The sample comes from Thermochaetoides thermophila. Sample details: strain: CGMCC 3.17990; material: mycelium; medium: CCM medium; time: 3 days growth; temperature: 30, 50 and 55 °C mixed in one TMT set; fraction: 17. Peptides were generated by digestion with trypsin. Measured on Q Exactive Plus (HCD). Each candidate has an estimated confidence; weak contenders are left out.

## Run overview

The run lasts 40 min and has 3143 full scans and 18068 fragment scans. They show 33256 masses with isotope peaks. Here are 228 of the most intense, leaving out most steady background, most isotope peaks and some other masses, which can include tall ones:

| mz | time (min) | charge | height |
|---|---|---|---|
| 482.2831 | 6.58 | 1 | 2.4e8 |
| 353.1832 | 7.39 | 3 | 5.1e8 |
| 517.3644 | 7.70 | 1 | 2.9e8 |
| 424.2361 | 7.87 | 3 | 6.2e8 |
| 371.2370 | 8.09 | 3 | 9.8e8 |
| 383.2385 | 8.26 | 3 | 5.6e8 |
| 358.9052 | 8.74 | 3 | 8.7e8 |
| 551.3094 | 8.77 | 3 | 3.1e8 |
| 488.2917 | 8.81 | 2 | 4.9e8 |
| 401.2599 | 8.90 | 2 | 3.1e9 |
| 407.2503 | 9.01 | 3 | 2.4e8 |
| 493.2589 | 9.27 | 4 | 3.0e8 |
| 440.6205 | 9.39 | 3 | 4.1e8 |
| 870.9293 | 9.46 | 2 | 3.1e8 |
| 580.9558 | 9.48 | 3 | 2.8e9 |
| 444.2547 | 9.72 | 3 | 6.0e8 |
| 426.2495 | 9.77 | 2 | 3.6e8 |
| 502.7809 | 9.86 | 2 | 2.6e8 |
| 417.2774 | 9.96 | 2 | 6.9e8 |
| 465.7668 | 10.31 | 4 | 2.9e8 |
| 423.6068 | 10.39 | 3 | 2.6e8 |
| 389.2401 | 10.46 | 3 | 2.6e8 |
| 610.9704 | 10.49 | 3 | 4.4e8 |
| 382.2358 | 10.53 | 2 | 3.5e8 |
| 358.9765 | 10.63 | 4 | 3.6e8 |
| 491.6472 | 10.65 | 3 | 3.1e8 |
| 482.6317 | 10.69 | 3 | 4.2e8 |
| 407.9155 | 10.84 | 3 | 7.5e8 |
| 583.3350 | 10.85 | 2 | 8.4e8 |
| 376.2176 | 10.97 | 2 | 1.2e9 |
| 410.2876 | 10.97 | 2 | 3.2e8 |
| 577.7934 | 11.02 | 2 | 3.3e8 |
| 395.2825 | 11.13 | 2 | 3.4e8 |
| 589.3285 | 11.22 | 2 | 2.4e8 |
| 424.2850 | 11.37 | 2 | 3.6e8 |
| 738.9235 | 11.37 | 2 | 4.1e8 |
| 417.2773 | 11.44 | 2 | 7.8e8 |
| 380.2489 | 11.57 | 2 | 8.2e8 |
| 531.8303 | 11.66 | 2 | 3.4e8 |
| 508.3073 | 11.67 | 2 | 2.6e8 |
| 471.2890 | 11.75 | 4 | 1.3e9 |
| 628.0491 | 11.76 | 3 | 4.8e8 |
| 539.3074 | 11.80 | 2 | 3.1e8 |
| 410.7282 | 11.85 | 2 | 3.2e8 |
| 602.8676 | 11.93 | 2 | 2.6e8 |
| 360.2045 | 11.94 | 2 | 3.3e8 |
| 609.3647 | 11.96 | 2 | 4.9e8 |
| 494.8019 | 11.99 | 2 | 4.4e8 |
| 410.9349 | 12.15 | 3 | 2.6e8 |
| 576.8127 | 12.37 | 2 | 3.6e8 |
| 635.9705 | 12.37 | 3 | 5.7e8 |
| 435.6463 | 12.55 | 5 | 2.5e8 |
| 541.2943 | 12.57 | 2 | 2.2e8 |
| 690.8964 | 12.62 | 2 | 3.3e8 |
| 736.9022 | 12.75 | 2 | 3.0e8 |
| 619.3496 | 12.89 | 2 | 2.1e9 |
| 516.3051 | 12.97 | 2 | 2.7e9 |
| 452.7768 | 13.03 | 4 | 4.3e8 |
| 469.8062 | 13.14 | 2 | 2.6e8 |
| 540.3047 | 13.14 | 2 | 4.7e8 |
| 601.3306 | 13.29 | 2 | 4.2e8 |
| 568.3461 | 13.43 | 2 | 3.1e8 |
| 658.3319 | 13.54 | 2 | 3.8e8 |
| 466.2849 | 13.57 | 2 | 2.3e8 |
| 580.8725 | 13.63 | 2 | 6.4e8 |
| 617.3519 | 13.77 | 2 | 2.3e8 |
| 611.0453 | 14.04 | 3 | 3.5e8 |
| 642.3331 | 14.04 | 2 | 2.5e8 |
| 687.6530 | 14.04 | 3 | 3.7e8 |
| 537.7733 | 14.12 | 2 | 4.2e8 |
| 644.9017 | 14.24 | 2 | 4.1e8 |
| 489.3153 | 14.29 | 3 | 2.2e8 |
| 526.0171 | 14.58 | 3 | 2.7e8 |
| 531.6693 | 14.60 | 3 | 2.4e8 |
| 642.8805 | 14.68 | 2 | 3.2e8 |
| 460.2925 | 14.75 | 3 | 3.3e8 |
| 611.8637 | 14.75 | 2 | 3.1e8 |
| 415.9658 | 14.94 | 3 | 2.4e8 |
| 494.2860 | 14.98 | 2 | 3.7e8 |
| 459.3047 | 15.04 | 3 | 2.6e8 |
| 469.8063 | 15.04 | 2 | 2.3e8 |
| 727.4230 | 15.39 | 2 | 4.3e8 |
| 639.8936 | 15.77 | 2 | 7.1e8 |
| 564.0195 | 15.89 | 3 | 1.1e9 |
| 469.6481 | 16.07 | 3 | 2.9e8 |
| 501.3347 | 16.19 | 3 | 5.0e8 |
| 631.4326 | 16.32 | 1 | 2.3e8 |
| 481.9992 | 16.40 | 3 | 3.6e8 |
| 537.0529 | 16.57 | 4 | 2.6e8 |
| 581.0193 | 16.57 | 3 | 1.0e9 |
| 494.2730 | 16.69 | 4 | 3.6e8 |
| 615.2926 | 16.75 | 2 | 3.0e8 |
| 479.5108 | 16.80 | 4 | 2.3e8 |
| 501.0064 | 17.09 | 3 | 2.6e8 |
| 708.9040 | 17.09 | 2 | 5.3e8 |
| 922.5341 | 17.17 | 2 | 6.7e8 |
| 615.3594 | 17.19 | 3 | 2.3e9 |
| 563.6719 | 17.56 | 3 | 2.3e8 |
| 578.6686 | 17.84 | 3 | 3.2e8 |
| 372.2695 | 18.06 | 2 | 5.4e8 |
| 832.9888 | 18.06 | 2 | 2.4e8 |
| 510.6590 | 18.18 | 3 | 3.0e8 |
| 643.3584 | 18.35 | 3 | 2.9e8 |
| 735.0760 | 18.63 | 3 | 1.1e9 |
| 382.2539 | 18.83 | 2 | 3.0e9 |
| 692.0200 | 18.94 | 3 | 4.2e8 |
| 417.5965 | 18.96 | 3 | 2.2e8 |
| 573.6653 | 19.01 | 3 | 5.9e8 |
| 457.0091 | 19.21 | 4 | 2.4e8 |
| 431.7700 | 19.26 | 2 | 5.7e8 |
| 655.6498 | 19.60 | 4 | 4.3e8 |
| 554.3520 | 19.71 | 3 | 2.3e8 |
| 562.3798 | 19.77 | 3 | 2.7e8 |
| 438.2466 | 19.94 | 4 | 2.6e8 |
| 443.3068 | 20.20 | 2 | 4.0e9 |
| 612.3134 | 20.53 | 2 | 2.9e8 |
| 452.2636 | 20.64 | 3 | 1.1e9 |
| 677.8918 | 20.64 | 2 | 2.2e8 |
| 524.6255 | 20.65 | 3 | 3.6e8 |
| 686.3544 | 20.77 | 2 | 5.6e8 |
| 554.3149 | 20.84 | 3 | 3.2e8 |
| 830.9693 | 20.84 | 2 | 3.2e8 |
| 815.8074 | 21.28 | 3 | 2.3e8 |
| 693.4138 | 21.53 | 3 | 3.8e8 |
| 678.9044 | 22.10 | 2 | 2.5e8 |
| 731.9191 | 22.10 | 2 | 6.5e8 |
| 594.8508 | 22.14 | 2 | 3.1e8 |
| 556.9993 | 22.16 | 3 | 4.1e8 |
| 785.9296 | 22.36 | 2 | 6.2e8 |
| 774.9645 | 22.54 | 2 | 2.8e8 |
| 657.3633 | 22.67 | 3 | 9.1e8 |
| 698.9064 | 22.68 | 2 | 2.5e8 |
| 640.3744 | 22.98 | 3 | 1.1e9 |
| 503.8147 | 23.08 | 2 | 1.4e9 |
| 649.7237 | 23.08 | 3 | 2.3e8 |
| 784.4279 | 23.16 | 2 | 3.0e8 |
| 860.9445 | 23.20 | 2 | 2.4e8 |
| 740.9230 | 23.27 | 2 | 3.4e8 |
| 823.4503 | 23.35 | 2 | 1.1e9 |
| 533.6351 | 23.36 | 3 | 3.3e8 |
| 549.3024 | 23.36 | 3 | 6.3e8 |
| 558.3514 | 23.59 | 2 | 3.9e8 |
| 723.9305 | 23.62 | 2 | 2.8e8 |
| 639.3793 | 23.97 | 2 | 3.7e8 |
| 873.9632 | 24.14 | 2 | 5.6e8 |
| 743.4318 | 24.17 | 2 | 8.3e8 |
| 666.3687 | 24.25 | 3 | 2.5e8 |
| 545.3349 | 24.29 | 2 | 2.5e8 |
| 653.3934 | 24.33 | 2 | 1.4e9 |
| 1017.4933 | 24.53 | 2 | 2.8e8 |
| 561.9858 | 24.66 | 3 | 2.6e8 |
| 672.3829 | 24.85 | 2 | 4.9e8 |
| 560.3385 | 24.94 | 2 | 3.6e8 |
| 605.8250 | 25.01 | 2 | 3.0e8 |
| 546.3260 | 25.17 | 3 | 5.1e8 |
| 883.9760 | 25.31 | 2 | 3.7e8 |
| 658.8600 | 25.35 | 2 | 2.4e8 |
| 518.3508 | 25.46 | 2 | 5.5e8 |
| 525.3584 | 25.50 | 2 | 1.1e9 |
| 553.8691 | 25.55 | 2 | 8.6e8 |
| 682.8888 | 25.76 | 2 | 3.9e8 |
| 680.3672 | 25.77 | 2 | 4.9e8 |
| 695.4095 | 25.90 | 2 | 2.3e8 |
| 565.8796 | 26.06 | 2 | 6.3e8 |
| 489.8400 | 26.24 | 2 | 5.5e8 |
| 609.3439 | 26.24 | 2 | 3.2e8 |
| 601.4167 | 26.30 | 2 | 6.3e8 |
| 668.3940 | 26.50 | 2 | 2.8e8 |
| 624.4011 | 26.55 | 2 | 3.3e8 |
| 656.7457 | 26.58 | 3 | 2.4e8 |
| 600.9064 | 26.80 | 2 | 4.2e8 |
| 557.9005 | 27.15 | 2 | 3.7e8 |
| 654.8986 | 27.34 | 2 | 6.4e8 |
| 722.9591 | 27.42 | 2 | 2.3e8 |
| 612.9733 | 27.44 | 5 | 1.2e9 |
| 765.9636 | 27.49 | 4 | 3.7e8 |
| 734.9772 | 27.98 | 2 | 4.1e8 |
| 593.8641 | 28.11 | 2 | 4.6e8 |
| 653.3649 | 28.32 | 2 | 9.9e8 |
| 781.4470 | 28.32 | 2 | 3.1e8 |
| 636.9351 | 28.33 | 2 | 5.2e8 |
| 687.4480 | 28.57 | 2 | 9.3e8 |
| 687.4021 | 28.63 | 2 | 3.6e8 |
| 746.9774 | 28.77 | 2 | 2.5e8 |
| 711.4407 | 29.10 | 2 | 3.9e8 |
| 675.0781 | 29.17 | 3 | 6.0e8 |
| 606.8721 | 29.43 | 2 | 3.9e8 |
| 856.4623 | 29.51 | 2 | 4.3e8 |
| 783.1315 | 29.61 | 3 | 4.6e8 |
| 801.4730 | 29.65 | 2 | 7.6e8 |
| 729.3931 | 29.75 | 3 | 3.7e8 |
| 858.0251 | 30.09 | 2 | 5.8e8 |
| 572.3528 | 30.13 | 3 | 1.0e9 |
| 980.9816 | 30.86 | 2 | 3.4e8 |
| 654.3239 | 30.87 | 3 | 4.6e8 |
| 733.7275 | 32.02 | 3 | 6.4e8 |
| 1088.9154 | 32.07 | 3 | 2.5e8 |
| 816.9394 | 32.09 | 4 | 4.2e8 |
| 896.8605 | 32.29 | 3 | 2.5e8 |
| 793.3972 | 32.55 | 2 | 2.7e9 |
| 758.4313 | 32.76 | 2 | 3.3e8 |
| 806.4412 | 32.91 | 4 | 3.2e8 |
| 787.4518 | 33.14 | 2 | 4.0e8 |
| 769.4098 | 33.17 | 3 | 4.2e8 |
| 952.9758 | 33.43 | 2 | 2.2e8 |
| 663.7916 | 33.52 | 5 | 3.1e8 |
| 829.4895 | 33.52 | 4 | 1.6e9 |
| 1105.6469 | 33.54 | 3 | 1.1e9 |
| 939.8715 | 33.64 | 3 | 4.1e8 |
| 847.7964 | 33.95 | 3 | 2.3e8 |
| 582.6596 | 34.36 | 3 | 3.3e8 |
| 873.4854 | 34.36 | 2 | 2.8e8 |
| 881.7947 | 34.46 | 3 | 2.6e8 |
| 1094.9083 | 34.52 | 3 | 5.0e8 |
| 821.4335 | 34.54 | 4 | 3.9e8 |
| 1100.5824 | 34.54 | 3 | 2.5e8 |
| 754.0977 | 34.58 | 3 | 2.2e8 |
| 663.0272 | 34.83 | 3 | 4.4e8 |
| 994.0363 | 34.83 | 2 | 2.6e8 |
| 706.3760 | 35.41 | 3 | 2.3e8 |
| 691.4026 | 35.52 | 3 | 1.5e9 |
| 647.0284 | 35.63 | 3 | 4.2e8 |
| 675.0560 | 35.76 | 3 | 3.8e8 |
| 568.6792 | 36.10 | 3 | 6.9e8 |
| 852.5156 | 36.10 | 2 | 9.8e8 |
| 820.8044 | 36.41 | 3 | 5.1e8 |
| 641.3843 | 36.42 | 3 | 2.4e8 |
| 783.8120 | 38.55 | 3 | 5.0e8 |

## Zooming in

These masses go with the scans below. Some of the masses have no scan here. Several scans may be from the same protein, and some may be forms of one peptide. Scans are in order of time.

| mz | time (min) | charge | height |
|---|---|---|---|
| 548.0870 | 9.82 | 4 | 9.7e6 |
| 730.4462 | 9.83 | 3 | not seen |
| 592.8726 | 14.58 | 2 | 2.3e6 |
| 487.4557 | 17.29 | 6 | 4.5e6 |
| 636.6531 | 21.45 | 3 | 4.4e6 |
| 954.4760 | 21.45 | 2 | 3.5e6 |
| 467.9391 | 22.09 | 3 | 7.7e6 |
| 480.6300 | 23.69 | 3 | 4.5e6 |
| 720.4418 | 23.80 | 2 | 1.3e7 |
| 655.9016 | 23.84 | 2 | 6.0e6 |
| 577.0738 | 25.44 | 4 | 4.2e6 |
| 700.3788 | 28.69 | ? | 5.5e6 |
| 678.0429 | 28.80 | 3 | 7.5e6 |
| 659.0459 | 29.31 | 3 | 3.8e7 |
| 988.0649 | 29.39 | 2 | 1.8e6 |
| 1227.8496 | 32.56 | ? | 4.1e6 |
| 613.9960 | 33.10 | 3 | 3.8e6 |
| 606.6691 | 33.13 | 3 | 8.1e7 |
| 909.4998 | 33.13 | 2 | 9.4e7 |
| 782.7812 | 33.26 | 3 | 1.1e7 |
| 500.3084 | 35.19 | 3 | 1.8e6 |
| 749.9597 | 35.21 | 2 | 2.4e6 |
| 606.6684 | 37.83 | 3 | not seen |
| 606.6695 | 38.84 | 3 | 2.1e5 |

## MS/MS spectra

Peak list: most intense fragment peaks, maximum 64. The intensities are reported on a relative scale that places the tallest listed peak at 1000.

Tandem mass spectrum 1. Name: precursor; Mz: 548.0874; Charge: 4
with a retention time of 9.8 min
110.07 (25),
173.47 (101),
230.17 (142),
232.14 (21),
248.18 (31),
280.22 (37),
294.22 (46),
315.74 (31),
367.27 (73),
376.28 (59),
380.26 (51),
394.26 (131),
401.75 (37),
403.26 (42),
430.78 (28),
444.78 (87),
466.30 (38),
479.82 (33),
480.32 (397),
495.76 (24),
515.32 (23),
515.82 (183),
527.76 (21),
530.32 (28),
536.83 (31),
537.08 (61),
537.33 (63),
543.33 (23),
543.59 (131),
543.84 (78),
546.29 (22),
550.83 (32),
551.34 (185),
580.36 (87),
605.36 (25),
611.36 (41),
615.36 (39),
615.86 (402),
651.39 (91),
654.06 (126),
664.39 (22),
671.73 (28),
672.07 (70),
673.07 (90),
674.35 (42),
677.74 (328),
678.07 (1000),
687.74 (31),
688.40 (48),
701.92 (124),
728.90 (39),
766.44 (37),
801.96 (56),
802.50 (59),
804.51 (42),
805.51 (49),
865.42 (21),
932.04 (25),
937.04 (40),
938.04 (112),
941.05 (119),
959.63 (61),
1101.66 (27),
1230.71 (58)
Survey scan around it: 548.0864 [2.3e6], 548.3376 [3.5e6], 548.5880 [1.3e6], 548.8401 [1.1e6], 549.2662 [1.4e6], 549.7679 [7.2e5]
Hits:
1. (+229.16)-K(+229.16)AETAAAEPEK(+229.16)K(+229.16) [99%]
Protein: Putative phosphatidylinositol transporter protein (CTHT_0069640, G0SHD5, Chaetomium thermophilum)
Identified fragments: 376.28: y1 +K(+229.16), 367.27: y2(2+) +K(+229.16), 959.63: y4 +PE, 480.32: y4(2+), 580.36: y6(2+) +AE, 651.39: y8(2+) +AA, 701.92: y9(2+) +T, 766.44: y10(2+) +E, 801.96: y11(2+) +A, 294.22: b1(2+) +(+229.16)-K(+229.16), 394.26: b3(2+) +AE, 444.78: b4(2+) +T, 515.82: b6(2+) +AA, 1101.66: b7 +A, 551.34: b7(2+), 1230.71: b8 +E, 615.86: b8(2+), 664.39: b9(2+) +P, 728.90: b10(2+) +E, 605.36: b11(3+) +K(+229.16), 543.59: precursor-H2O(4+), 230.17: whole tag, 543.84: precursor-H2O(4+) isotope

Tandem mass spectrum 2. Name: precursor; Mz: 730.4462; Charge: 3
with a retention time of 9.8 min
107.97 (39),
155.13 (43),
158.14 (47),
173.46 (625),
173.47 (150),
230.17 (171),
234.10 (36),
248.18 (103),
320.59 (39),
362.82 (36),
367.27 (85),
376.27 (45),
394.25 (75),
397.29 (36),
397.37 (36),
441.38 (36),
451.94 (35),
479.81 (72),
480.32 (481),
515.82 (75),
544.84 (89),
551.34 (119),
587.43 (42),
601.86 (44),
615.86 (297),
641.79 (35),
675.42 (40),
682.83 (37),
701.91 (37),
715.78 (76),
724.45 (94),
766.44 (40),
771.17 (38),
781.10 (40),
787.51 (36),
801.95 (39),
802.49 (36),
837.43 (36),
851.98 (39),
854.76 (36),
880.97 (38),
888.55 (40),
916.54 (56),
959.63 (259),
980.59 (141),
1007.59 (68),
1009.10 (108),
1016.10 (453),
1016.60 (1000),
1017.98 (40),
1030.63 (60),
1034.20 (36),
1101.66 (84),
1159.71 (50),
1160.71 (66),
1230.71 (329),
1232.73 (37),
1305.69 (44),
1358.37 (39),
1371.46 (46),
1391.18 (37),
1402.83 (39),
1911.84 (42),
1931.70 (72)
Same neutral mass as scan 1, at another charge and at about the same time. Shared peaks include that scan's b8, b8(2+), y1, y2(2+), y4, y4(2+), y10(2+) and y11(2+).
Hits:
1. (+229.16)-K(+229.16)AETAAAEPEK(+229.16)K(+229.16) [99%]
Protein: Putative phosphatidylinositol transporter protein (CTHT_0069640, G0SHD5, Chaetomium thermophilum)
Identified fragments: 376.27: y1 +K(+229.16), 367.27: y2(2+) +K(+229.16), 959.63: y4 +PE, 480.32: y4(2+), 544.84: y5(2+) +E, 1159.71: y6 +A, 1402.83: y9 +TAA, 766.44: y10(2+) +E, 801.95: y11(2+) +A, 587.43: b1 +(+229.16)-K(+229.16), 787.51: b3 +AE, 394.25: b3(2+), 888.55: b4 +T, 1030.63: b6 +AA, 515.82: b6(2+), 1101.66: b7 +A, 551.34: b7(2+), 1230.71: b8 +E, 615.86: b8(2+), 724.45: precursor-H2O(3+), 230.17: whole tag, 1160.71: y6 isotope

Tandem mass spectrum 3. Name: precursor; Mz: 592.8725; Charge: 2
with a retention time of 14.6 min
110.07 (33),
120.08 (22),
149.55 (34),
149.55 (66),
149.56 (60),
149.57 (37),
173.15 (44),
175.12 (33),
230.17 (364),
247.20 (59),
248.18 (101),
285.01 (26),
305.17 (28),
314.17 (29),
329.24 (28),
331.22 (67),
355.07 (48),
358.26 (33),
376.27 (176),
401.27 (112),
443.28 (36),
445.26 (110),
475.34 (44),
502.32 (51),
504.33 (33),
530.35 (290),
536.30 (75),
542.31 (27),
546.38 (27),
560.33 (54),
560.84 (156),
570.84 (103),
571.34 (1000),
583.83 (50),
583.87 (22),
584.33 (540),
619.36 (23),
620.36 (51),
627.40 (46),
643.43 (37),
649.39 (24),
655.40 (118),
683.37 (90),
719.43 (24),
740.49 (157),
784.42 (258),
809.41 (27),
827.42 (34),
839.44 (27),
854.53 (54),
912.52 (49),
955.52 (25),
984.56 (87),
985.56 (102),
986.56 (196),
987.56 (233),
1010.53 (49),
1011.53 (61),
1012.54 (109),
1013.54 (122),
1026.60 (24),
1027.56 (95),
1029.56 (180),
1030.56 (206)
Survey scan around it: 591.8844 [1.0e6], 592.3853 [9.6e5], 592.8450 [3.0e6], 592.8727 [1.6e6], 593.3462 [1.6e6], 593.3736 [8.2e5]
Hits:
1. (+229.16)-TNPLPGK(+229.16) [98%]
Protein: Aspartic-type endopeptidase-like protein (CTHT_0015070, G0S1W5, Chaetomium thermophilum)
Identified fragments: 376.27: y1 +K(+229.16), 530.35: y3 +PG, 643.43: y4 +L, 740.49: y5 +P, 854.53: y6 +N, 331.22: b1 +(+229.16)-T, 445.26: b2 +N, 542.31: b3 +P, 655.40: b4 +L, 358.26: y1-H2O, 627.40: a4, 230.17: whole tag

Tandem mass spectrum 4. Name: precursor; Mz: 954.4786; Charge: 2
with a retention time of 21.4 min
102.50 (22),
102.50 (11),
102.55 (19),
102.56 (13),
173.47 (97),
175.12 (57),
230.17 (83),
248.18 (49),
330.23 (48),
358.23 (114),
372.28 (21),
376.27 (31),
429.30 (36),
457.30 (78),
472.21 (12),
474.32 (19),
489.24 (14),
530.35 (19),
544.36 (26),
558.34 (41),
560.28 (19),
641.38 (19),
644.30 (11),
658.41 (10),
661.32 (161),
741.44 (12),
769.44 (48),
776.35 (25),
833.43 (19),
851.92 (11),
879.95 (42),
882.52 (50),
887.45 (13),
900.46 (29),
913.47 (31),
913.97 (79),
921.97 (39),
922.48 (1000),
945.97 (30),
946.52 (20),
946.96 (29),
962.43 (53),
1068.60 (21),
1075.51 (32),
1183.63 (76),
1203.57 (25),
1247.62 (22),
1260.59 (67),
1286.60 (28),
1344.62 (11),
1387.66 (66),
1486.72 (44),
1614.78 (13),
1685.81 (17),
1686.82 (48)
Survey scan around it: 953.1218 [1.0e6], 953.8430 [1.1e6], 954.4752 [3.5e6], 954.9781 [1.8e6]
Hits:
1. (+229.16)-QVTM(+15.99)QLWDTAGQER [99%]
Protein: Rab small monomeric GTPase-like protein (CTHT_0065990, G0SGE1, Chaetomium thermophilum)
Identified fragments: 175.12: y1 +R, 489.24: y4 +GQE, 560.28: y5 +A, 661.32: y6 +T, 776.35: y7 +D, 962.43: y8 +W, 1075.51: y9 +L, 1203.57: y10 +Q, 358.23: b1 +(+229.16)-Q, 457.30: b2 +V, 558.34: b3 +T, 833.43: b5 +M(+15.99)Q, 946.52: b6 +L, 1247.62: b8 +WD, 472.21: y4-NH3, 644.30: y6-NH3, 1286.60: y11-CH4SO, 1387.66: y12-CH4SO, 1486.72: y13-CH4SO, 641.38: b4-CH4SO, 769.44: b5-CH4SO, 882.52: b6-CH4SO, 1068.60: b7-CH4SO, 1183.63: b8-CH4SO, 330.23: a1, 429.30: a2, 530.35: a3, 922.48: precursor-CH4SO(2+), 945.97: precursor-NH3(2+), 230.17: whole tag

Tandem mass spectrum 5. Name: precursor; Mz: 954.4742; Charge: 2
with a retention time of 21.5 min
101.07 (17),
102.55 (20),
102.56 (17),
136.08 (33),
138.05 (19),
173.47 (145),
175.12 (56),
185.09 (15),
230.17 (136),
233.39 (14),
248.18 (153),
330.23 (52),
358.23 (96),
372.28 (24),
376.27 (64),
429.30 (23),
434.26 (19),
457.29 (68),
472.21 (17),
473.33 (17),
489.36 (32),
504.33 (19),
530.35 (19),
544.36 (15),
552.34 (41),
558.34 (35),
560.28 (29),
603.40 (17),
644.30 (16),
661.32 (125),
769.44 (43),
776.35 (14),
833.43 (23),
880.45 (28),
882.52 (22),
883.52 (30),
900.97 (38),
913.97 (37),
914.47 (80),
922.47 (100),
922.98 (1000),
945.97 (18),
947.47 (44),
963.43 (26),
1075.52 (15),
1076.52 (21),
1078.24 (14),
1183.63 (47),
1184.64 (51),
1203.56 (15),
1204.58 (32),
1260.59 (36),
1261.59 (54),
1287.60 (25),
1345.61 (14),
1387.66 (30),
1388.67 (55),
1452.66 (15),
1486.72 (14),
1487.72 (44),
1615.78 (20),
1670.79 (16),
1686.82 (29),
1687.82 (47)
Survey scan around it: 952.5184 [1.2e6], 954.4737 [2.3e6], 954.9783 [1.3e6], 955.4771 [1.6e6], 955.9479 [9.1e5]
The same precursor as scan 4 and at about the same time. Recurring here: scan 4's b3, b5, y1, y5, y6, y7, y9 and y10.
Hits:
1. (+229.16)-QVTM(+15.99)QLWDTAGQER [99%]
Protein: Rab small monomeric GTPase-like protein (CTHT_0065990, G0SGE1, Chaetomium thermophilum)
Identified fragments: 175.12: y1 +R, 560.28: y5, 661.32: y6 +T, 776.35: y7 +D, 1075.52: y9 +LW, 1203.56: y10 +Q, 358.23: b1 +(+229.16)-Q, 457.29: b2 +V, 558.34: b3 +T, 833.43: b5 +M(+15.99)Q, 472.21: y4-NH3, 644.30: y6-NH3, 1387.66: y12-CH4SO, 1486.72: y13-CH4SO, 769.44: b5-CH4SO, 882.52: b6-CH4SO, 1183.63: b8-CH4SO, 330.23: a1, 429.30: a2, 530.35: a3, 922.47: precursor-CH4SO(2+), 945.97: precursor-NH3(2+), 101.07: imm. Q, 230.17: whole tag, 1184.64: b8-CH4SO isotope

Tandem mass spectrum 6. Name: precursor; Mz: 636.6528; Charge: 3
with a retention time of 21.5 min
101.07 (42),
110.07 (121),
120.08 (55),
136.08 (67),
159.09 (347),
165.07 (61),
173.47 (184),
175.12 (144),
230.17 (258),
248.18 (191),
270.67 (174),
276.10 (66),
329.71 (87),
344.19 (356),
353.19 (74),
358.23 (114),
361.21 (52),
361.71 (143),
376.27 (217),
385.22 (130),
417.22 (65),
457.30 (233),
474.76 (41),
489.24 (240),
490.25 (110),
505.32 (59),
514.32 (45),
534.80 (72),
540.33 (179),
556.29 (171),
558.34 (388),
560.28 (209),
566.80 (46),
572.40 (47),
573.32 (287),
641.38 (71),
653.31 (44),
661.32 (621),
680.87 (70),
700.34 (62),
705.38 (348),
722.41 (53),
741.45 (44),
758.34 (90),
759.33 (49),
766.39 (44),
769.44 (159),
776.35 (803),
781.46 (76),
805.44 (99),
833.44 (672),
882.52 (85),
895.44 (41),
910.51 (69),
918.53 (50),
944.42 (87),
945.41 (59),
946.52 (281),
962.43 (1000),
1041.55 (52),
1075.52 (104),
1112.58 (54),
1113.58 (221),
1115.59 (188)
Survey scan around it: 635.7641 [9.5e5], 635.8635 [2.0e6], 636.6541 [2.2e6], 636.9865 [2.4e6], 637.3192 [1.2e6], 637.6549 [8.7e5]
The same neutral mass as scan 5, at another charge and at about the same time. The peaks in common include scan 5's b2, b3, b5, y1, y5, y6, y7 and y9.
Hits:
1. (+229.16)-QVTM(+15.99)QLWDTAGQER [99%]
Protein: Rab small monomeric GTPase-like protein (CTHT_0065990, G0SGE1, Chaetomium thermophilum)
Identified fragments: 175.12: y1 +R, 489.24: y4 +GQE, 560.28: y5 +A, 661.32: y6 +T, 776.35: y7 +D, 962.43: y8 +W, 1075.52: y9 +L, 358.23: b1 +(+229.16)-Q, 457.30: b2 +V, 558.34: b3 +T, 705.38: b4 +M(+15.99), 833.44: b5 +Q, 946.52: b6 +L, 758.34: y7-H2O, 759.33: y7-NH3, 944.42: y8-H2O, 945.41: y8-NH3, 540.33: b3-H2O, 641.38: b4-CH4SO, 769.44: b5-CH4SO, 882.52: b6-CH4SO, 805.44: a5, 276.10: int M(+15.99)Q, 101.07: imm. Q, 159.09: imm. W, 230.17: whole tag

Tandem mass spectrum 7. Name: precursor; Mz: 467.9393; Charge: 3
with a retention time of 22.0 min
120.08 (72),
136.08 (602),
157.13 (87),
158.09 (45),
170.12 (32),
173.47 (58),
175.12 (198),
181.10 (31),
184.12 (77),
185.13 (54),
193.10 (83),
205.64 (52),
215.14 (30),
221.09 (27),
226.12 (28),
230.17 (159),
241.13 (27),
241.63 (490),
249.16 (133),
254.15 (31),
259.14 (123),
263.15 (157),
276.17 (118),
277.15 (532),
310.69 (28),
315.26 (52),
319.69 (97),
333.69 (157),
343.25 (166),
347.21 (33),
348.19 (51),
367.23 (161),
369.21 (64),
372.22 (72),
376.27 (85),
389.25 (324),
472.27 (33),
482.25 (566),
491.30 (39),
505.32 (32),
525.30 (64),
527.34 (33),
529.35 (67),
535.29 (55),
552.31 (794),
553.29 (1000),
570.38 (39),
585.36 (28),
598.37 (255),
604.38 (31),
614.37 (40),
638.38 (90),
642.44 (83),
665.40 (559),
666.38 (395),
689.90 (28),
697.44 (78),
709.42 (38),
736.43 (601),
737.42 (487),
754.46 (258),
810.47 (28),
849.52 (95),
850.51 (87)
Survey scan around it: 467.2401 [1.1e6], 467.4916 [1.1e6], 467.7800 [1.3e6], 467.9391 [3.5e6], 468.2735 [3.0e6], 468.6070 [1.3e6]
Hits:
1. (+229.16)-HDALALYLTR [99%]
Protein: Nucleoporin NUP170 (NUP170, G0S7B6, Chaetomium thermophilum)
Identified fragments: 175.12: y1 +R, 276.17: y2 +T, 389.25: y3 +L, 552.31: y4 +Y, 665.40: y5 +L, 736.43: y6 +A, 849.52: y7 +L, 367.23: b1 +(+229.16)-H, 184.12: b1(2+), 482.25: b2 +D, 241.63: b2(2+), 553.29: b3 +A, 277.15: b3(2+), 666.38: b4 +L, 333.69: b4(2+), 737.42: b5 +A, 369.21: b5(2+), 158.09: y1-NH3, 259.14: y2-NH3, 372.22: y3-NH3, 535.29: b3-H2O, 525.30: a3, 638.38: a4, 709.42: a5, 157.13: int AL-CO, 185.13: int AL, 215.14: int LT, 348.19: int ALY, 136.08: imm. Y, 230.17: whole tag

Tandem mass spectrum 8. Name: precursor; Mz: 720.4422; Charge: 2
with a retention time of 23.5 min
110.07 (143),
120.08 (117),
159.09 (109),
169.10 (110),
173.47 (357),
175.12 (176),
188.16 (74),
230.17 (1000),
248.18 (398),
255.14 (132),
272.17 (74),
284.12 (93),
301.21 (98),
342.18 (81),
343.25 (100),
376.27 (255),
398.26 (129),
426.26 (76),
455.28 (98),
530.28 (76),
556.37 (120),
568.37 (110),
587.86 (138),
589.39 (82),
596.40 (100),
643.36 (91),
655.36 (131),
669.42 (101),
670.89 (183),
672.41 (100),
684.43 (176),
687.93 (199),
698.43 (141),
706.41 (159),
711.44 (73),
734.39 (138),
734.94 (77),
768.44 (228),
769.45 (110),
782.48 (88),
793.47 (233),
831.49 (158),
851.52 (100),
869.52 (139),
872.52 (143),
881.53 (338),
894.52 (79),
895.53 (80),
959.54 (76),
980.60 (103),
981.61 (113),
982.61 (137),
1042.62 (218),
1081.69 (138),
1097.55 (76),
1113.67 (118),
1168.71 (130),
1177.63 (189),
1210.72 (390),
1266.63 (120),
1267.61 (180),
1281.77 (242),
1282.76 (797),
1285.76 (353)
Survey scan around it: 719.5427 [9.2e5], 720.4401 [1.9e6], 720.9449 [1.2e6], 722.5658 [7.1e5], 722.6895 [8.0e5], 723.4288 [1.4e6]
Hits:
1. (+229.16)-PAGITVTLVSPR [99%]
Protein: Ubiquitin-like domain-containing protein (CTHT_0006060, G0RYB1, Chaetomium thermophilum)
Identified fragments: 175.12: y1 +R, 272.17: y2 +P, 672.41: y6, 872.52: y8 +TV, 1042.62: y10 +GI, 1113.67: y11 +A, 398.26: b2 +(+229.16)-PA, 455.28: b3 +G, 568.37: b4 +I, 669.42: b5 +T, 869.52: b7 +VT, 982.61: b8 +L, 1081.69: b9 +V, 1168.71: b10 +S, 255.14: y2-NH3, 342.18: y3-NH3, 851.52: b7-H2O, 711.44: precursor-H2O(2+), 230.17: whole tag

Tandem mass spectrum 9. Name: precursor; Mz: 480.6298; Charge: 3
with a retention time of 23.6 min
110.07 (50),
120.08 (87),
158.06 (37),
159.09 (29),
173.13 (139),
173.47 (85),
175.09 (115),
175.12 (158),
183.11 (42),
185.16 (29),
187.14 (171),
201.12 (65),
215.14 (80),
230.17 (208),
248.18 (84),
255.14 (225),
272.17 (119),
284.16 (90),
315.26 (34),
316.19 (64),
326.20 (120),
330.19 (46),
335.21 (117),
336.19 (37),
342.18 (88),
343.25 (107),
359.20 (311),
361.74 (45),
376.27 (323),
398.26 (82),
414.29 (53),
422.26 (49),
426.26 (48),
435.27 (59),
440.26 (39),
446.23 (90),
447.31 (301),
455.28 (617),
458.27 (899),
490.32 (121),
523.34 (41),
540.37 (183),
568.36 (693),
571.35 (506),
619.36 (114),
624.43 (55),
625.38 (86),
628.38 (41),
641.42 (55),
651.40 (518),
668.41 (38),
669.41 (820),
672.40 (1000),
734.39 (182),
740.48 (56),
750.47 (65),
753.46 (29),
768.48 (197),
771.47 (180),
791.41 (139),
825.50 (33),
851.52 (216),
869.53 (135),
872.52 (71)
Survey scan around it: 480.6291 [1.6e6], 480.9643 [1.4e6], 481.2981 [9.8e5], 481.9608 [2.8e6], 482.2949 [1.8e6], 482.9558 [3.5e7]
The same neutral mass as scan 8, at another charge and at about the same time. The peaks in common include scan 8's b3, b4, b5, b7, y1, y2, y6 and y8.
Hits:
1. (+229.16)-PAGITVTLVSPR [99%]
Protein: Ubiquitin-like domain-containing protein (CTHT_0006060, G0RYB1, Chaetomium thermophilum)
Identified fragments: 175.12: y1 +R, 272.17: y2 +P, 359.20: y3 +S, 458.27: y4 +V, 571.35: y5 +L, 672.40: y6 +T, 771.47: y7 +V, 872.52: y8 +T, 398.26: b2 +(+229.16)-PA, 455.28: b3 +G, 568.36: b4 +I, 669.41: b5 +T, 768.48: b6 +V, 869.53: b7 +T, 255.14: y2-NH3, 342.18: y3-NH3, 440.26: y4-H2O, 753.46: y7-H2O, 651.40: b5-H2O, 750.47: b6-H2O, 851.52: b7-H2O, 540.37: a4, 641.42: a5, 740.48: a6, 173.13: int TV-CO, 183.11: int TV-H2O, 187.14: int IT-CO, 201.12: int TV, 215.14: int IT, 284.16: int VSP, 230.17: whole tag

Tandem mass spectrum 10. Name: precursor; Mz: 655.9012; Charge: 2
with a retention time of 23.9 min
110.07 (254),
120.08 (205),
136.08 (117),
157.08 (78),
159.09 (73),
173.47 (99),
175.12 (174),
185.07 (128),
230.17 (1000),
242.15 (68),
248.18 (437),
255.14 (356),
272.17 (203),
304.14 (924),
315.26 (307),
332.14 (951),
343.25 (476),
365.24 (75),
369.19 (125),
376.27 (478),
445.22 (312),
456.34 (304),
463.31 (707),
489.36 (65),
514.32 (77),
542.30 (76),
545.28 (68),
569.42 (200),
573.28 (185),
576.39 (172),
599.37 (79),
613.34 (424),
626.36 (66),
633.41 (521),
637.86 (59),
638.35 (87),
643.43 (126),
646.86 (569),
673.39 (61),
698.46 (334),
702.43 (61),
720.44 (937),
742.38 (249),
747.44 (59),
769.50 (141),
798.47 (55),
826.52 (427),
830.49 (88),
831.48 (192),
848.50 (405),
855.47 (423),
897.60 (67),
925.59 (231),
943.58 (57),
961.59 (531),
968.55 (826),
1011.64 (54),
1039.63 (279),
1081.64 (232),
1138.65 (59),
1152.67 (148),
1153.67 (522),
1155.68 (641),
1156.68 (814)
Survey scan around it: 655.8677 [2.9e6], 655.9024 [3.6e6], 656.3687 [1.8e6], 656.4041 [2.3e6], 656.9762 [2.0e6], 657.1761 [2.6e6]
Hits:
1. (+229.16)-ILLEAGVNPR [99%]
Protein: NAD-independent histone deacetylase-like protein (CTHT_0024130, G0S5A6, Chaetomium thermophilum)
Identified fragments: 175.12: y1 +R, 272.17: y2 +P, 542.30: y5 +GVN, 613.34: y6 +A, 742.38: y7 +E, 855.47: y8 +L, 968.55: y9 +L, 343.25: b1 +(+229.16)-I, 456.34: b2 +L, 569.42: b3 +L, 698.46: b4 +E, 769.50: b5 +A, 826.52: b6 +G, 925.59: b7 +V, 1039.63: b8 +N, 255.14: y2-NH3, 369.19: y3-NH3, 315.26: a1, 897.60: a7, 1011.64: a8, 230.17: whole tag

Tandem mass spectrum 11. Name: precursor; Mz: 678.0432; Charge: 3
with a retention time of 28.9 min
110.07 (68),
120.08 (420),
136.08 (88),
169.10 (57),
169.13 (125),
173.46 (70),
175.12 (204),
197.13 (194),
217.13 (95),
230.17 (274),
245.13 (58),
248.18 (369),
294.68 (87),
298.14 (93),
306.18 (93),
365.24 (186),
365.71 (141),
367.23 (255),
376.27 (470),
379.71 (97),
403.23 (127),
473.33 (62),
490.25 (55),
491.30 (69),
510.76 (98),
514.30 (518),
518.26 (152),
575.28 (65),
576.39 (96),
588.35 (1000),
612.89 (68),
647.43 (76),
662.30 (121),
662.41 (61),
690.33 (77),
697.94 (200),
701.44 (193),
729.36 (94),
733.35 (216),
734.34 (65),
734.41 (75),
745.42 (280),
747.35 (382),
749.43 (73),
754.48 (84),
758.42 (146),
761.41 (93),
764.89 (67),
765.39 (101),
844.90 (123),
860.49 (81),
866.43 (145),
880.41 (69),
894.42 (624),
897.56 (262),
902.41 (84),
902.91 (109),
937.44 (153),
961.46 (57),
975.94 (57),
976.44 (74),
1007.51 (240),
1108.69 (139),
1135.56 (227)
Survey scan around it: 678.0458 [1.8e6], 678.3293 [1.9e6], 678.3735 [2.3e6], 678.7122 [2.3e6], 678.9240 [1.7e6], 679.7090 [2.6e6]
Hits:
1. (+229.16)-MEAEGFIQPVIPDK(+229.16) [99%]
Protein: Putative ABC transporter protein (CTHT_0068740, G0SH54, Chaetomium thermophilum)
Identified fragments: 376.27: y1 +K(+229.16), 491.30: y2 +D, 588.35: y3 +P, 294.68: y3(2+), 701.44: y4 +I, 897.56: y6 +PV, 490.25: b2 +(+229.16)-ME, 690.33: b4 +AE, 747.35: b5 +G, 894.42: b6 +F, 1007.51: b7 +I, 1135.56: b8 +Q, 866.43: a6, 120.08: imm. F, 230.17: whole tag

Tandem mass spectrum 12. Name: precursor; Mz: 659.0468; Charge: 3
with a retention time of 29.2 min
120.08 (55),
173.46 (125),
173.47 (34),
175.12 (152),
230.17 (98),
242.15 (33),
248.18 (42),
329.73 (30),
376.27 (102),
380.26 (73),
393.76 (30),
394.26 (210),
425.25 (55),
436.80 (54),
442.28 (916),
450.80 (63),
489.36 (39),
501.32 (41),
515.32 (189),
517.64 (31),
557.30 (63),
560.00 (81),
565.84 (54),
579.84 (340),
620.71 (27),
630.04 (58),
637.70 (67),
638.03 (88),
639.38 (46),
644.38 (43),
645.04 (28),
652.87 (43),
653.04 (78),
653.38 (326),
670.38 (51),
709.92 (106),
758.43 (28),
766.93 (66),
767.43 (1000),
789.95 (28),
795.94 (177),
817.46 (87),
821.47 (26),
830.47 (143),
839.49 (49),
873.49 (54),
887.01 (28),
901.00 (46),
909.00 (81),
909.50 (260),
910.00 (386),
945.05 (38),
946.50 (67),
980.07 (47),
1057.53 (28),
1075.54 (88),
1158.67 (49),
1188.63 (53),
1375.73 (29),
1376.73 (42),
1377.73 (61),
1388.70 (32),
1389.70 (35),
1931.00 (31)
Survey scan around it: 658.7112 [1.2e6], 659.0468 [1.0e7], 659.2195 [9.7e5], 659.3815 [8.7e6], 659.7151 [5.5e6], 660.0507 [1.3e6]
Hits:
1. (+229.16)-K(+229.16)AEIEEFLDGPIR [99%]
Protein: Nucleoporin NUP170 (NUP170, G0S7B6, Chaetomium thermophilum)
Identified fragments: 175.12: y1 +R, 442.28: y4 +GPI, 557.30: y5 +D, 670.38: y6 +L, 817.46: y7 +F, 946.50: y8 +E, 1075.54: y9 +E, 1188.63: y10 +I, 1388.70: y12 +AE, 329.73: b2(2+) +(+229.16)-K(+229.16)A, 394.26: b3(2+) +E, 450.80: b4(2+) +I, 515.32: b5(2+) +E, 1158.67: b6 +E, 579.84: b6(2+), 653.38: b7(2+) +F, 709.92: b8(2+) +L, 767.43: b9(2+) +D, 795.94: b10(2+) +G, 425.25: y4-NH3, 1057.53: y9-H2O, 758.43: b9-H2O(2+), 653.04: precursor-H2O(3+), 120.08: imm. F, 230.17: whole tag, 1389.70: y12 isotope

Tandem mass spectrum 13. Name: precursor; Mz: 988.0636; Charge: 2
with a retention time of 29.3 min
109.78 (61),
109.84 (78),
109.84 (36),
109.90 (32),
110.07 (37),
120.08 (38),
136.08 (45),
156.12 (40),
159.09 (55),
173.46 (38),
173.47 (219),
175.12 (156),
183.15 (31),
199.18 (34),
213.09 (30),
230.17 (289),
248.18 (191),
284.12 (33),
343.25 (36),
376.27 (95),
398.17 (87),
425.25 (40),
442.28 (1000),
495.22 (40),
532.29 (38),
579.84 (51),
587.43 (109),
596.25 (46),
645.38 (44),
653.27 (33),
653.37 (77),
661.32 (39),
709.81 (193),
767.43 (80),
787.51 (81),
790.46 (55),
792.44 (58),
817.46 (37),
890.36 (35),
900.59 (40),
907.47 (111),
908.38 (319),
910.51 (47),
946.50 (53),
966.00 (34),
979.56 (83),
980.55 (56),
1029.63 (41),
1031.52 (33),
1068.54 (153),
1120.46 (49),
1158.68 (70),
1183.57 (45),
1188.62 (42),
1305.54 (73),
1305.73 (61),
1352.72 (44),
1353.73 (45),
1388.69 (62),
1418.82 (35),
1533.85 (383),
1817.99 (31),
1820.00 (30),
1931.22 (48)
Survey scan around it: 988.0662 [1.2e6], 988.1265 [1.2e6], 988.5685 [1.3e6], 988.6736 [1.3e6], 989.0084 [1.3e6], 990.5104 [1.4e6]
Same neutral mass as scan 12, at another charge and at about the same time. Shared peaks include scan 12's b7(2+), b9(2+), y1, y4, y7, y8, y10 and y12.
Hits:
1. (+229.16)-K(+229.16)AEIEEFLDGPIR [99%]
Protein: Nucleoporin NUP170 (NUP170, G0S7B6, Chaetomium thermophilum)
Identified fragments: 175.12: y1 +R, 442.28: y4 +GPI, 817.46: y7 +FLD, 946.50: y8 +E, 1188.62: y10 +IE, 1388.69: y12 +AE, 587.43: b1 +(+229.16)-K(+229.16), 787.51: b3 +AE, 900.59: b4 +I, 1029.63: b5 +E, 1158.68: b6 +E, 579.84: b6(2+), 1305.73: b7 +F, 653.37: b7(2+), 1418.82: b8 +L, 1533.85: b9 +D, 767.43: b9(2+), 425.25: y4-NH3, 120.08: imm. F, 230.17: whole tag

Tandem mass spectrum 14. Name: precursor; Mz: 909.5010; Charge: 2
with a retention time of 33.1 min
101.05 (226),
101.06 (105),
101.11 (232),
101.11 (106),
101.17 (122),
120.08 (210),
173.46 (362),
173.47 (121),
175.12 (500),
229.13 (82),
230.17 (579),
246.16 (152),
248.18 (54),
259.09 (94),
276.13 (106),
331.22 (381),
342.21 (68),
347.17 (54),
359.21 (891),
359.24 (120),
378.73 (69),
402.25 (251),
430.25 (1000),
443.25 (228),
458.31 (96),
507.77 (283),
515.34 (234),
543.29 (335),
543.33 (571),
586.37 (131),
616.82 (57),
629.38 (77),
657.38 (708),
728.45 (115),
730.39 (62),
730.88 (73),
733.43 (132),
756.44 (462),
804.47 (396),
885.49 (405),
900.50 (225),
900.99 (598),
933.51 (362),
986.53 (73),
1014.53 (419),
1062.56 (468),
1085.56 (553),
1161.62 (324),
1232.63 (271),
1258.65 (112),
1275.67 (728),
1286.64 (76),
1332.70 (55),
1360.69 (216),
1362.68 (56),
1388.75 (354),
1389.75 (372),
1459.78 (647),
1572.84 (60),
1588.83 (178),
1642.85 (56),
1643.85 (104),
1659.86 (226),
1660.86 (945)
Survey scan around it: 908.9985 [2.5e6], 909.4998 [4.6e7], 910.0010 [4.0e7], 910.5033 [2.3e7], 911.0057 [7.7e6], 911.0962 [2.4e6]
Hits:
1. (+229.16)-EAINVEEAFQVIAR [99%]
Protein: Rab small monomeric GTPase-like protein (CTHT_0065990, G0SGE1, Chaetomium thermophilum)
Identified fragments: 175.12: y1 +R, 246.16: y2 +A, 359.24: y3 +I, 458.31: y4 +V, 586.37: y5 +Q, 733.43: y6 +F, 804.47: y7 +A, 933.51: y8 +E, 1062.56: y9 +E, 1161.62: y10 +V, 1275.67: y11 +N, 1388.75: y12 +I, 359.21: b1 +(+229.16)-E, 430.25: b2 +A, 543.33: b3 +I, 657.38: b4 +N, 756.44: b5 +V, 885.49: b6 +E, 1014.53: b7 +E, 1085.56: b8 +A, 1232.63: b9 +F, 1360.69: b10 +Q, 1572.84: b12 +VI, 229.13: y2-NH3, 342.21: y3-NH3, 1258.65: y11-NH3, 331.22: a1, 402.25: a2, 515.34: a3, 629.38: a4, 728.45: a5, 986.53: a7, 1332.70: a10, 900.50: precursor-H2O(2+), 900.99: precursor-NH3(2+), 259.09: int EE, 276.13: int FQ, 347.17: int AFQ, 120.08: imm. F, 230.17: whole tag, 1389.75: y12 isotope

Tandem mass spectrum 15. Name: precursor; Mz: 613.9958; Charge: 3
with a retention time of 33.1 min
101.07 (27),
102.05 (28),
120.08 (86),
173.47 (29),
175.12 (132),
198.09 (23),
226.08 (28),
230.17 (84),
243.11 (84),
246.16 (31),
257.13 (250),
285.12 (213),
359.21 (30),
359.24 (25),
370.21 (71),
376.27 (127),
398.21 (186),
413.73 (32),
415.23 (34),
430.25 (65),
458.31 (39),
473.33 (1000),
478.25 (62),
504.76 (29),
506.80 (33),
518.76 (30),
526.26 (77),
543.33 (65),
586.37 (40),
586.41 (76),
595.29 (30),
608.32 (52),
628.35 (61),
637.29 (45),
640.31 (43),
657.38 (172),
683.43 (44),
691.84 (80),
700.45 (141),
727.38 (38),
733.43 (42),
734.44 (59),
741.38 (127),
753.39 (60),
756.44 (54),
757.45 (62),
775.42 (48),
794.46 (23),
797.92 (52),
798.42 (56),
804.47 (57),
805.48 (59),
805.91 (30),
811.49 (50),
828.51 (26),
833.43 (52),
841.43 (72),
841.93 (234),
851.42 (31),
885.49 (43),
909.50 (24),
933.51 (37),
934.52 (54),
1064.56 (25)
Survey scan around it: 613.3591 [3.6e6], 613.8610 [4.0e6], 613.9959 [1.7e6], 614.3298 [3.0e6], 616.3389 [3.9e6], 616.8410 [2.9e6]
Relative to scan 14, this peptide measures about 21.98 Da heavier. The peaks in common include that scan's b6, y1, y2, y3, y4, y5, y6 and y7.
Hits:
1. (+229.16)-EAINVEEAFQVIAR + a sodium ion in place of a proton (+21.982 Da) (site open) [90%]
Protein: Rab small monomeric GTPase-like protein (CTHT_0065990, G0SGE1, Chaetomium thermophilum)
Identified fragments: 175.12: y1 +R, 246.16: y2 +A, 359.24: y3 +I, 458.31: y4 +V, 586.37: y5 +Q, 733.43: y6 +F, 804.47: y7 +A, 478.25: y8(2+) +E(+21.98), 741.38: y13(2+), 359.21: b1 +(+229.16)-E, 430.25: b2 +A, 543.33: b3 +I, 657.38: b4 +N, 756.44: b5 +V, 885.49: b6 +E, 608.32: precursor-NH3(3+), 101.07: imm. Q, 102.05: imm. E, 120.08: imm. F, 230.17: whole tag, 805.48: y7 isotope

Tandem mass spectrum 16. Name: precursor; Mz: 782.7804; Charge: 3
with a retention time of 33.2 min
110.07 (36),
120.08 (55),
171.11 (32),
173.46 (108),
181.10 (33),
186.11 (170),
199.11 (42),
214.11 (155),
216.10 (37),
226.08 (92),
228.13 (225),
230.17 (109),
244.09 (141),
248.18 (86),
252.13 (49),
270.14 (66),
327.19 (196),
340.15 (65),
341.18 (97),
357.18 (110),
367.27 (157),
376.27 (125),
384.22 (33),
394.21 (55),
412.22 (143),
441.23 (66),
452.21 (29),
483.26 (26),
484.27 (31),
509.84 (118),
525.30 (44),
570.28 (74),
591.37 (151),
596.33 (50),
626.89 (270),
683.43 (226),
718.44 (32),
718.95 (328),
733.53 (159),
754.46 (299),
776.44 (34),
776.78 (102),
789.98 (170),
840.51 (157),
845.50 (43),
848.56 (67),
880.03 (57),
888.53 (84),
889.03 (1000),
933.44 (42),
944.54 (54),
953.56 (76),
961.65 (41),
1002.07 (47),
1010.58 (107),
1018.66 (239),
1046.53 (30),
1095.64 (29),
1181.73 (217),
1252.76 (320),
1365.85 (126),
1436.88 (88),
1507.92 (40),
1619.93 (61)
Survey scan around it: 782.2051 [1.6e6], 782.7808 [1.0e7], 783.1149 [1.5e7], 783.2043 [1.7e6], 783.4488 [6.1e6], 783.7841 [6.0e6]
Hits: none found

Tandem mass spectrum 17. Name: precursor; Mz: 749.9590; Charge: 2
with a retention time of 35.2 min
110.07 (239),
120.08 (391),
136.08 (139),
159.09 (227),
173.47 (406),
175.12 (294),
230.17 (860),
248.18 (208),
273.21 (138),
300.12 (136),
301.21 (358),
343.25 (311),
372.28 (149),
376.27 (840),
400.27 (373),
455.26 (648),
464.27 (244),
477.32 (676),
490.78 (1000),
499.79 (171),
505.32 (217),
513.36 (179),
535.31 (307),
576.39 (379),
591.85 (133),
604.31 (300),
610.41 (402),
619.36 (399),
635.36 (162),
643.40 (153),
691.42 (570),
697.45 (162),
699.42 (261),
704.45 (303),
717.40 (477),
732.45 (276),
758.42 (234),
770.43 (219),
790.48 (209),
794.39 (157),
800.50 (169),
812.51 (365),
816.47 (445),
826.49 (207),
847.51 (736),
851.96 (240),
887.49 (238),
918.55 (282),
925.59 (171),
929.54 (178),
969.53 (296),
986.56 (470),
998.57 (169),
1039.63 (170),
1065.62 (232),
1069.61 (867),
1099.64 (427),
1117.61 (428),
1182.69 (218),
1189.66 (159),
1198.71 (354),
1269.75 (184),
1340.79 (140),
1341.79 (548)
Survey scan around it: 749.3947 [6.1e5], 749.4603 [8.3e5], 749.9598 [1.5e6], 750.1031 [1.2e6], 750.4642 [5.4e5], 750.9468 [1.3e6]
Hits:
1. (+229.16)-AVLGELINLATR [99%]
Protein: CAP-Gly domain-containing protein (CTHT_0006840, G0RYI7, Chaetomium thermophilum)
Identified fragments: 175.12: y1 +R, 800.50: y7, 929.54: y8 +E, 986.56: y9 +G, 1099.64: y10 +L, 1198.71: y11 +V, 301.21: b1 +(+229.16)-A, 400.27: b2 +V, 513.36: b3 +L, 699.42: b5 +GE, 812.51: b6 +L, 925.59: b7 +I, 1039.63: b8 +N, 969.53: y9-NH3, 273.21: a1, 372.28: a2, 230.17: whole tag

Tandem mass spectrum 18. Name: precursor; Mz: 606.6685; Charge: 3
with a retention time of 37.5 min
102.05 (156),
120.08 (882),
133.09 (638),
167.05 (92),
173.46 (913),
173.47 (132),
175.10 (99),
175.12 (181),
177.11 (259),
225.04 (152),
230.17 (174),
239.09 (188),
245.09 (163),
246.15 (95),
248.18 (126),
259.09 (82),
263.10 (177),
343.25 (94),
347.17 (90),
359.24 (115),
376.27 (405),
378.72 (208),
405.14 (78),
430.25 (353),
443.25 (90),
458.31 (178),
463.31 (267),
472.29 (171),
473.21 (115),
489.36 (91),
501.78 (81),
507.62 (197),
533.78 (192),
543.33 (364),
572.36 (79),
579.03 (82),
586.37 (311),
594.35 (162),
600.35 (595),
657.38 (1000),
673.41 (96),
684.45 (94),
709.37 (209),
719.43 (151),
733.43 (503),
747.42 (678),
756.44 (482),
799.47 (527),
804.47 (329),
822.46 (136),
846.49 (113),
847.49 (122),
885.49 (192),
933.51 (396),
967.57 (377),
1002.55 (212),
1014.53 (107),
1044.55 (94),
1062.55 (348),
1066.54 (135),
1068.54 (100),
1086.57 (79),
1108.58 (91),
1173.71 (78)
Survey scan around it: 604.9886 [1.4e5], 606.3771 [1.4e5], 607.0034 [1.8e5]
The same neutral mass as scan 14, in a different charge state, but 4 min later. Shared peaks include that scan's y2, y3, y4, y5, y6, y7, y8 and y9.
Hits:
1. (+229.16)-EAINVEEAFQVIAR [99%]
Protein: Rab small monomeric GTPase-like protein (CTHT_0065990, G0SGE1, Chaetomium thermophilum)
Identified fragments: 175.12: y1 +R, 246.15: y2 +A, 359.24: y3 +I, 458.31: y4 +V, 586.37: y5 +Q, 733.43: y6 +F, 804.47: y7 +A, 933.51: y8 +E, 1062.55: y9 +E, 430.25: b2 +(+229.16)-EA, 543.33: b3 +I, 657.38: b4 +N, 756.44: b5 +V, 885.49: b6 +E, 1014.53: b7 +E, 1044.55: y9-H2O, 1068.54: b8-NH3, 347.17: int AFQ, 102.05: imm. E, 120.08: imm. F, 230.17: whole tag

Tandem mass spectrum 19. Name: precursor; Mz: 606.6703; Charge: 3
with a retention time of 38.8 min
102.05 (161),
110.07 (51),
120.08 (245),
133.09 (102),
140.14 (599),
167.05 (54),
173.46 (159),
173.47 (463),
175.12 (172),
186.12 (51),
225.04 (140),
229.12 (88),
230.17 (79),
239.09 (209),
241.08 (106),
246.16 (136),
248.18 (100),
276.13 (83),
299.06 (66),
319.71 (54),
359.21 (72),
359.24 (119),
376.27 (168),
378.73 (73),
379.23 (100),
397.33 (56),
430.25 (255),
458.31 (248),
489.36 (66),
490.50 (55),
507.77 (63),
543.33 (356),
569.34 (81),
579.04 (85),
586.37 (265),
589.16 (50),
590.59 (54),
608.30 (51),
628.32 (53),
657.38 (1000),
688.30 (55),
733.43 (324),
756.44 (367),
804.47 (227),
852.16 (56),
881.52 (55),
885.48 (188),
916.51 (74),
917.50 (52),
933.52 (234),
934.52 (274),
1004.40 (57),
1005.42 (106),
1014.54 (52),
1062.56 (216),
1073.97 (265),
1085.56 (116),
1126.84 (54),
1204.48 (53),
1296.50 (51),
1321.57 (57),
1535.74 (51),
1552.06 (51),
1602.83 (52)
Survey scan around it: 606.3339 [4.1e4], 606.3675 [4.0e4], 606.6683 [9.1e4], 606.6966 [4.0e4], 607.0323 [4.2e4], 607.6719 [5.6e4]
The same neutral mass as scan 14, in a different charge state, but 6 min later. Shared peaks include that scan's y2, y3, y4, y5, y6, y7, y8 and y9.
Hits:
1. (+229.16)-EAINVEEAFQVIAR [99%]
Protein: Rab small monomeric GTPase-like protein (CTHT_0065990, G0SGE1, Chaetomium thermophilum)
Identified fragments: 175.12: y1 +R, 246.16: y2 +A, 359.24: y3 +I, 458.31: y4 +V, 586.37: y5 +Q, 733.43: y6 +F, 804.47: y7 +A, 933.52: y8 +E, 1062.56: y9 +E, 359.21: b1 +(+229.16)-E, 430.25: b2 +A, 543.33: b3 +I, 657.38: b4 +N, 756.44: b5 +V, 885.48: b6 +E, 1014.54: b7 +E, 1085.56: b8 +A, 569.34: y5-NH3, 229.12: int VE, 276.13: int FQ, 102.05: imm. E, 120.08: imm. F, 230.17: whole tag, 934.52: y8 isotope

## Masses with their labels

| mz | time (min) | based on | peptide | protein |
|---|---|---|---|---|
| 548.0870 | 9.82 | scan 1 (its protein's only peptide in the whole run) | (+229.16)-K(+229.16)AETAAAEPEK(+229.16)K(+229.16) | Putative phosphatidylinositol transporter protein (G0SHD5) (rests on one peptide) |
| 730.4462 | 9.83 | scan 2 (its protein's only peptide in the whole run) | (+229.16)-K(+229.16)AETAAAEPEK(+229.16)K(+229.16) | Putative phosphatidylinositol transporter protein (G0SHD5) (rests on one peptide) |
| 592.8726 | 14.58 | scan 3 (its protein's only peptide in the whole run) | (+229.16)-TNPLPGK(+229.16) | Aspartic-type endopeptidase-like protein (G0S1W5) (rests on one peptide) |
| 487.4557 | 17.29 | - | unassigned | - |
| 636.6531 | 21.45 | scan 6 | (+229.16)-QVTM(+15.99)QLWDTAGQER | Rab small monomeric GTPase-like protein (G0SGE1) |
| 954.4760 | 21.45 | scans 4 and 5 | (+229.16)-QVTM(+15.99)QLWDTAGQER | Rab small monomeric GTPase-like protein (G0SGE1) |
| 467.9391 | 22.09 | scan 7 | (+229.16)-HDALALYLTR | NUP170 |
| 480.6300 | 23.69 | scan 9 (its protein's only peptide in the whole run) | (+229.16)-PAGITVTLVSPR | Ubiquitin-like domain-containing protein (G0RYB1) (rests on one peptide) |
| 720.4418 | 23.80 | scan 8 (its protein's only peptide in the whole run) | (+229.16)-PAGITVTLVSPR | Ubiquitin-like domain-containing protein (G0RYB1) (rests on one peptide) |
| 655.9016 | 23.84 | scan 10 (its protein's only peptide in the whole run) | (+229.16)-ILLEAGVNPR | NAD-independent histone deacetylase-like protein (G0S5A6) (rests on one peptide) |
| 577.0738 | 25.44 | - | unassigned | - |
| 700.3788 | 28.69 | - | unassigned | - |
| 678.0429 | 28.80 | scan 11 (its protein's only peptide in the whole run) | (+229.16)-MEAEGFIQPVIPDK(+229.16) | Putative ABC transporter protein (G0SH54) (rests on one peptide) |
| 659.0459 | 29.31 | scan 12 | (+229.16)-K(+229.16)AEIEEFLDGPIR | NUP170 |
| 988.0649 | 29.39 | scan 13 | (+229.16)-K(+229.16)AEIEEFLDGPIR | NUP170 |
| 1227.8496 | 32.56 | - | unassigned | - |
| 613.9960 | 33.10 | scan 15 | (+229.16)-EAINVEEAFQVIAR + a sodium ion in place of a proton (+21.982 Da) (site open) | Rab small monomeric GTPase-like protein (G0SGE1) |
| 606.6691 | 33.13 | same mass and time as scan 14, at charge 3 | (+229.16)-EAINVEEAFQVIAR | Rab small monomeric GTPase-like protein (G0SGE1) |
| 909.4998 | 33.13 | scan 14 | (+229.16)-EAINVEEAFQVIAR | Rab small monomeric GTPase-like protein (G0SGE1) |
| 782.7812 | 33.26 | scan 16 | unassigned | - |
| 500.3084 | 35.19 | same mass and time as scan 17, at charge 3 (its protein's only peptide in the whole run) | (+229.16)-AVLGELINLATR | CAP-Gly domain-containing protein (G0RYI7) (rests on one peptide) |
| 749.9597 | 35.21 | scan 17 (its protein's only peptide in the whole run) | (+229.16)-AVLGELINLATR | CAP-Gly domain-containing protein (G0RYI7) (rests on one peptide) |
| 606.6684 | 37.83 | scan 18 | (+229.16)-EAINVEEAFQVIAR | Rab small monomeric GTPase-like protein (G0SGE1) |
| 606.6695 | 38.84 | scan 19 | (+229.16)-EAINVEEAFQVIAR | Rab small monomeric GTPase-like protein (G0SGE1) |

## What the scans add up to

- Scans 4, 5, 6, 14, 15, 18 and 19: 2 peptides of Rab small monomeric GTPase-like protein (CTHT_0065990, G0SGE1, Chaetomium thermophilum). These scans cover residues 56-69 and 160-173 of its 205 residues.
- Scans 7, 12 and 13: 2 peptides of Nucleoporin NUP170 (NUP170, G0S7B6, Chaetomium thermophilum). These scans cover residues 673-682 and 1136-1148 of its 1416 residues.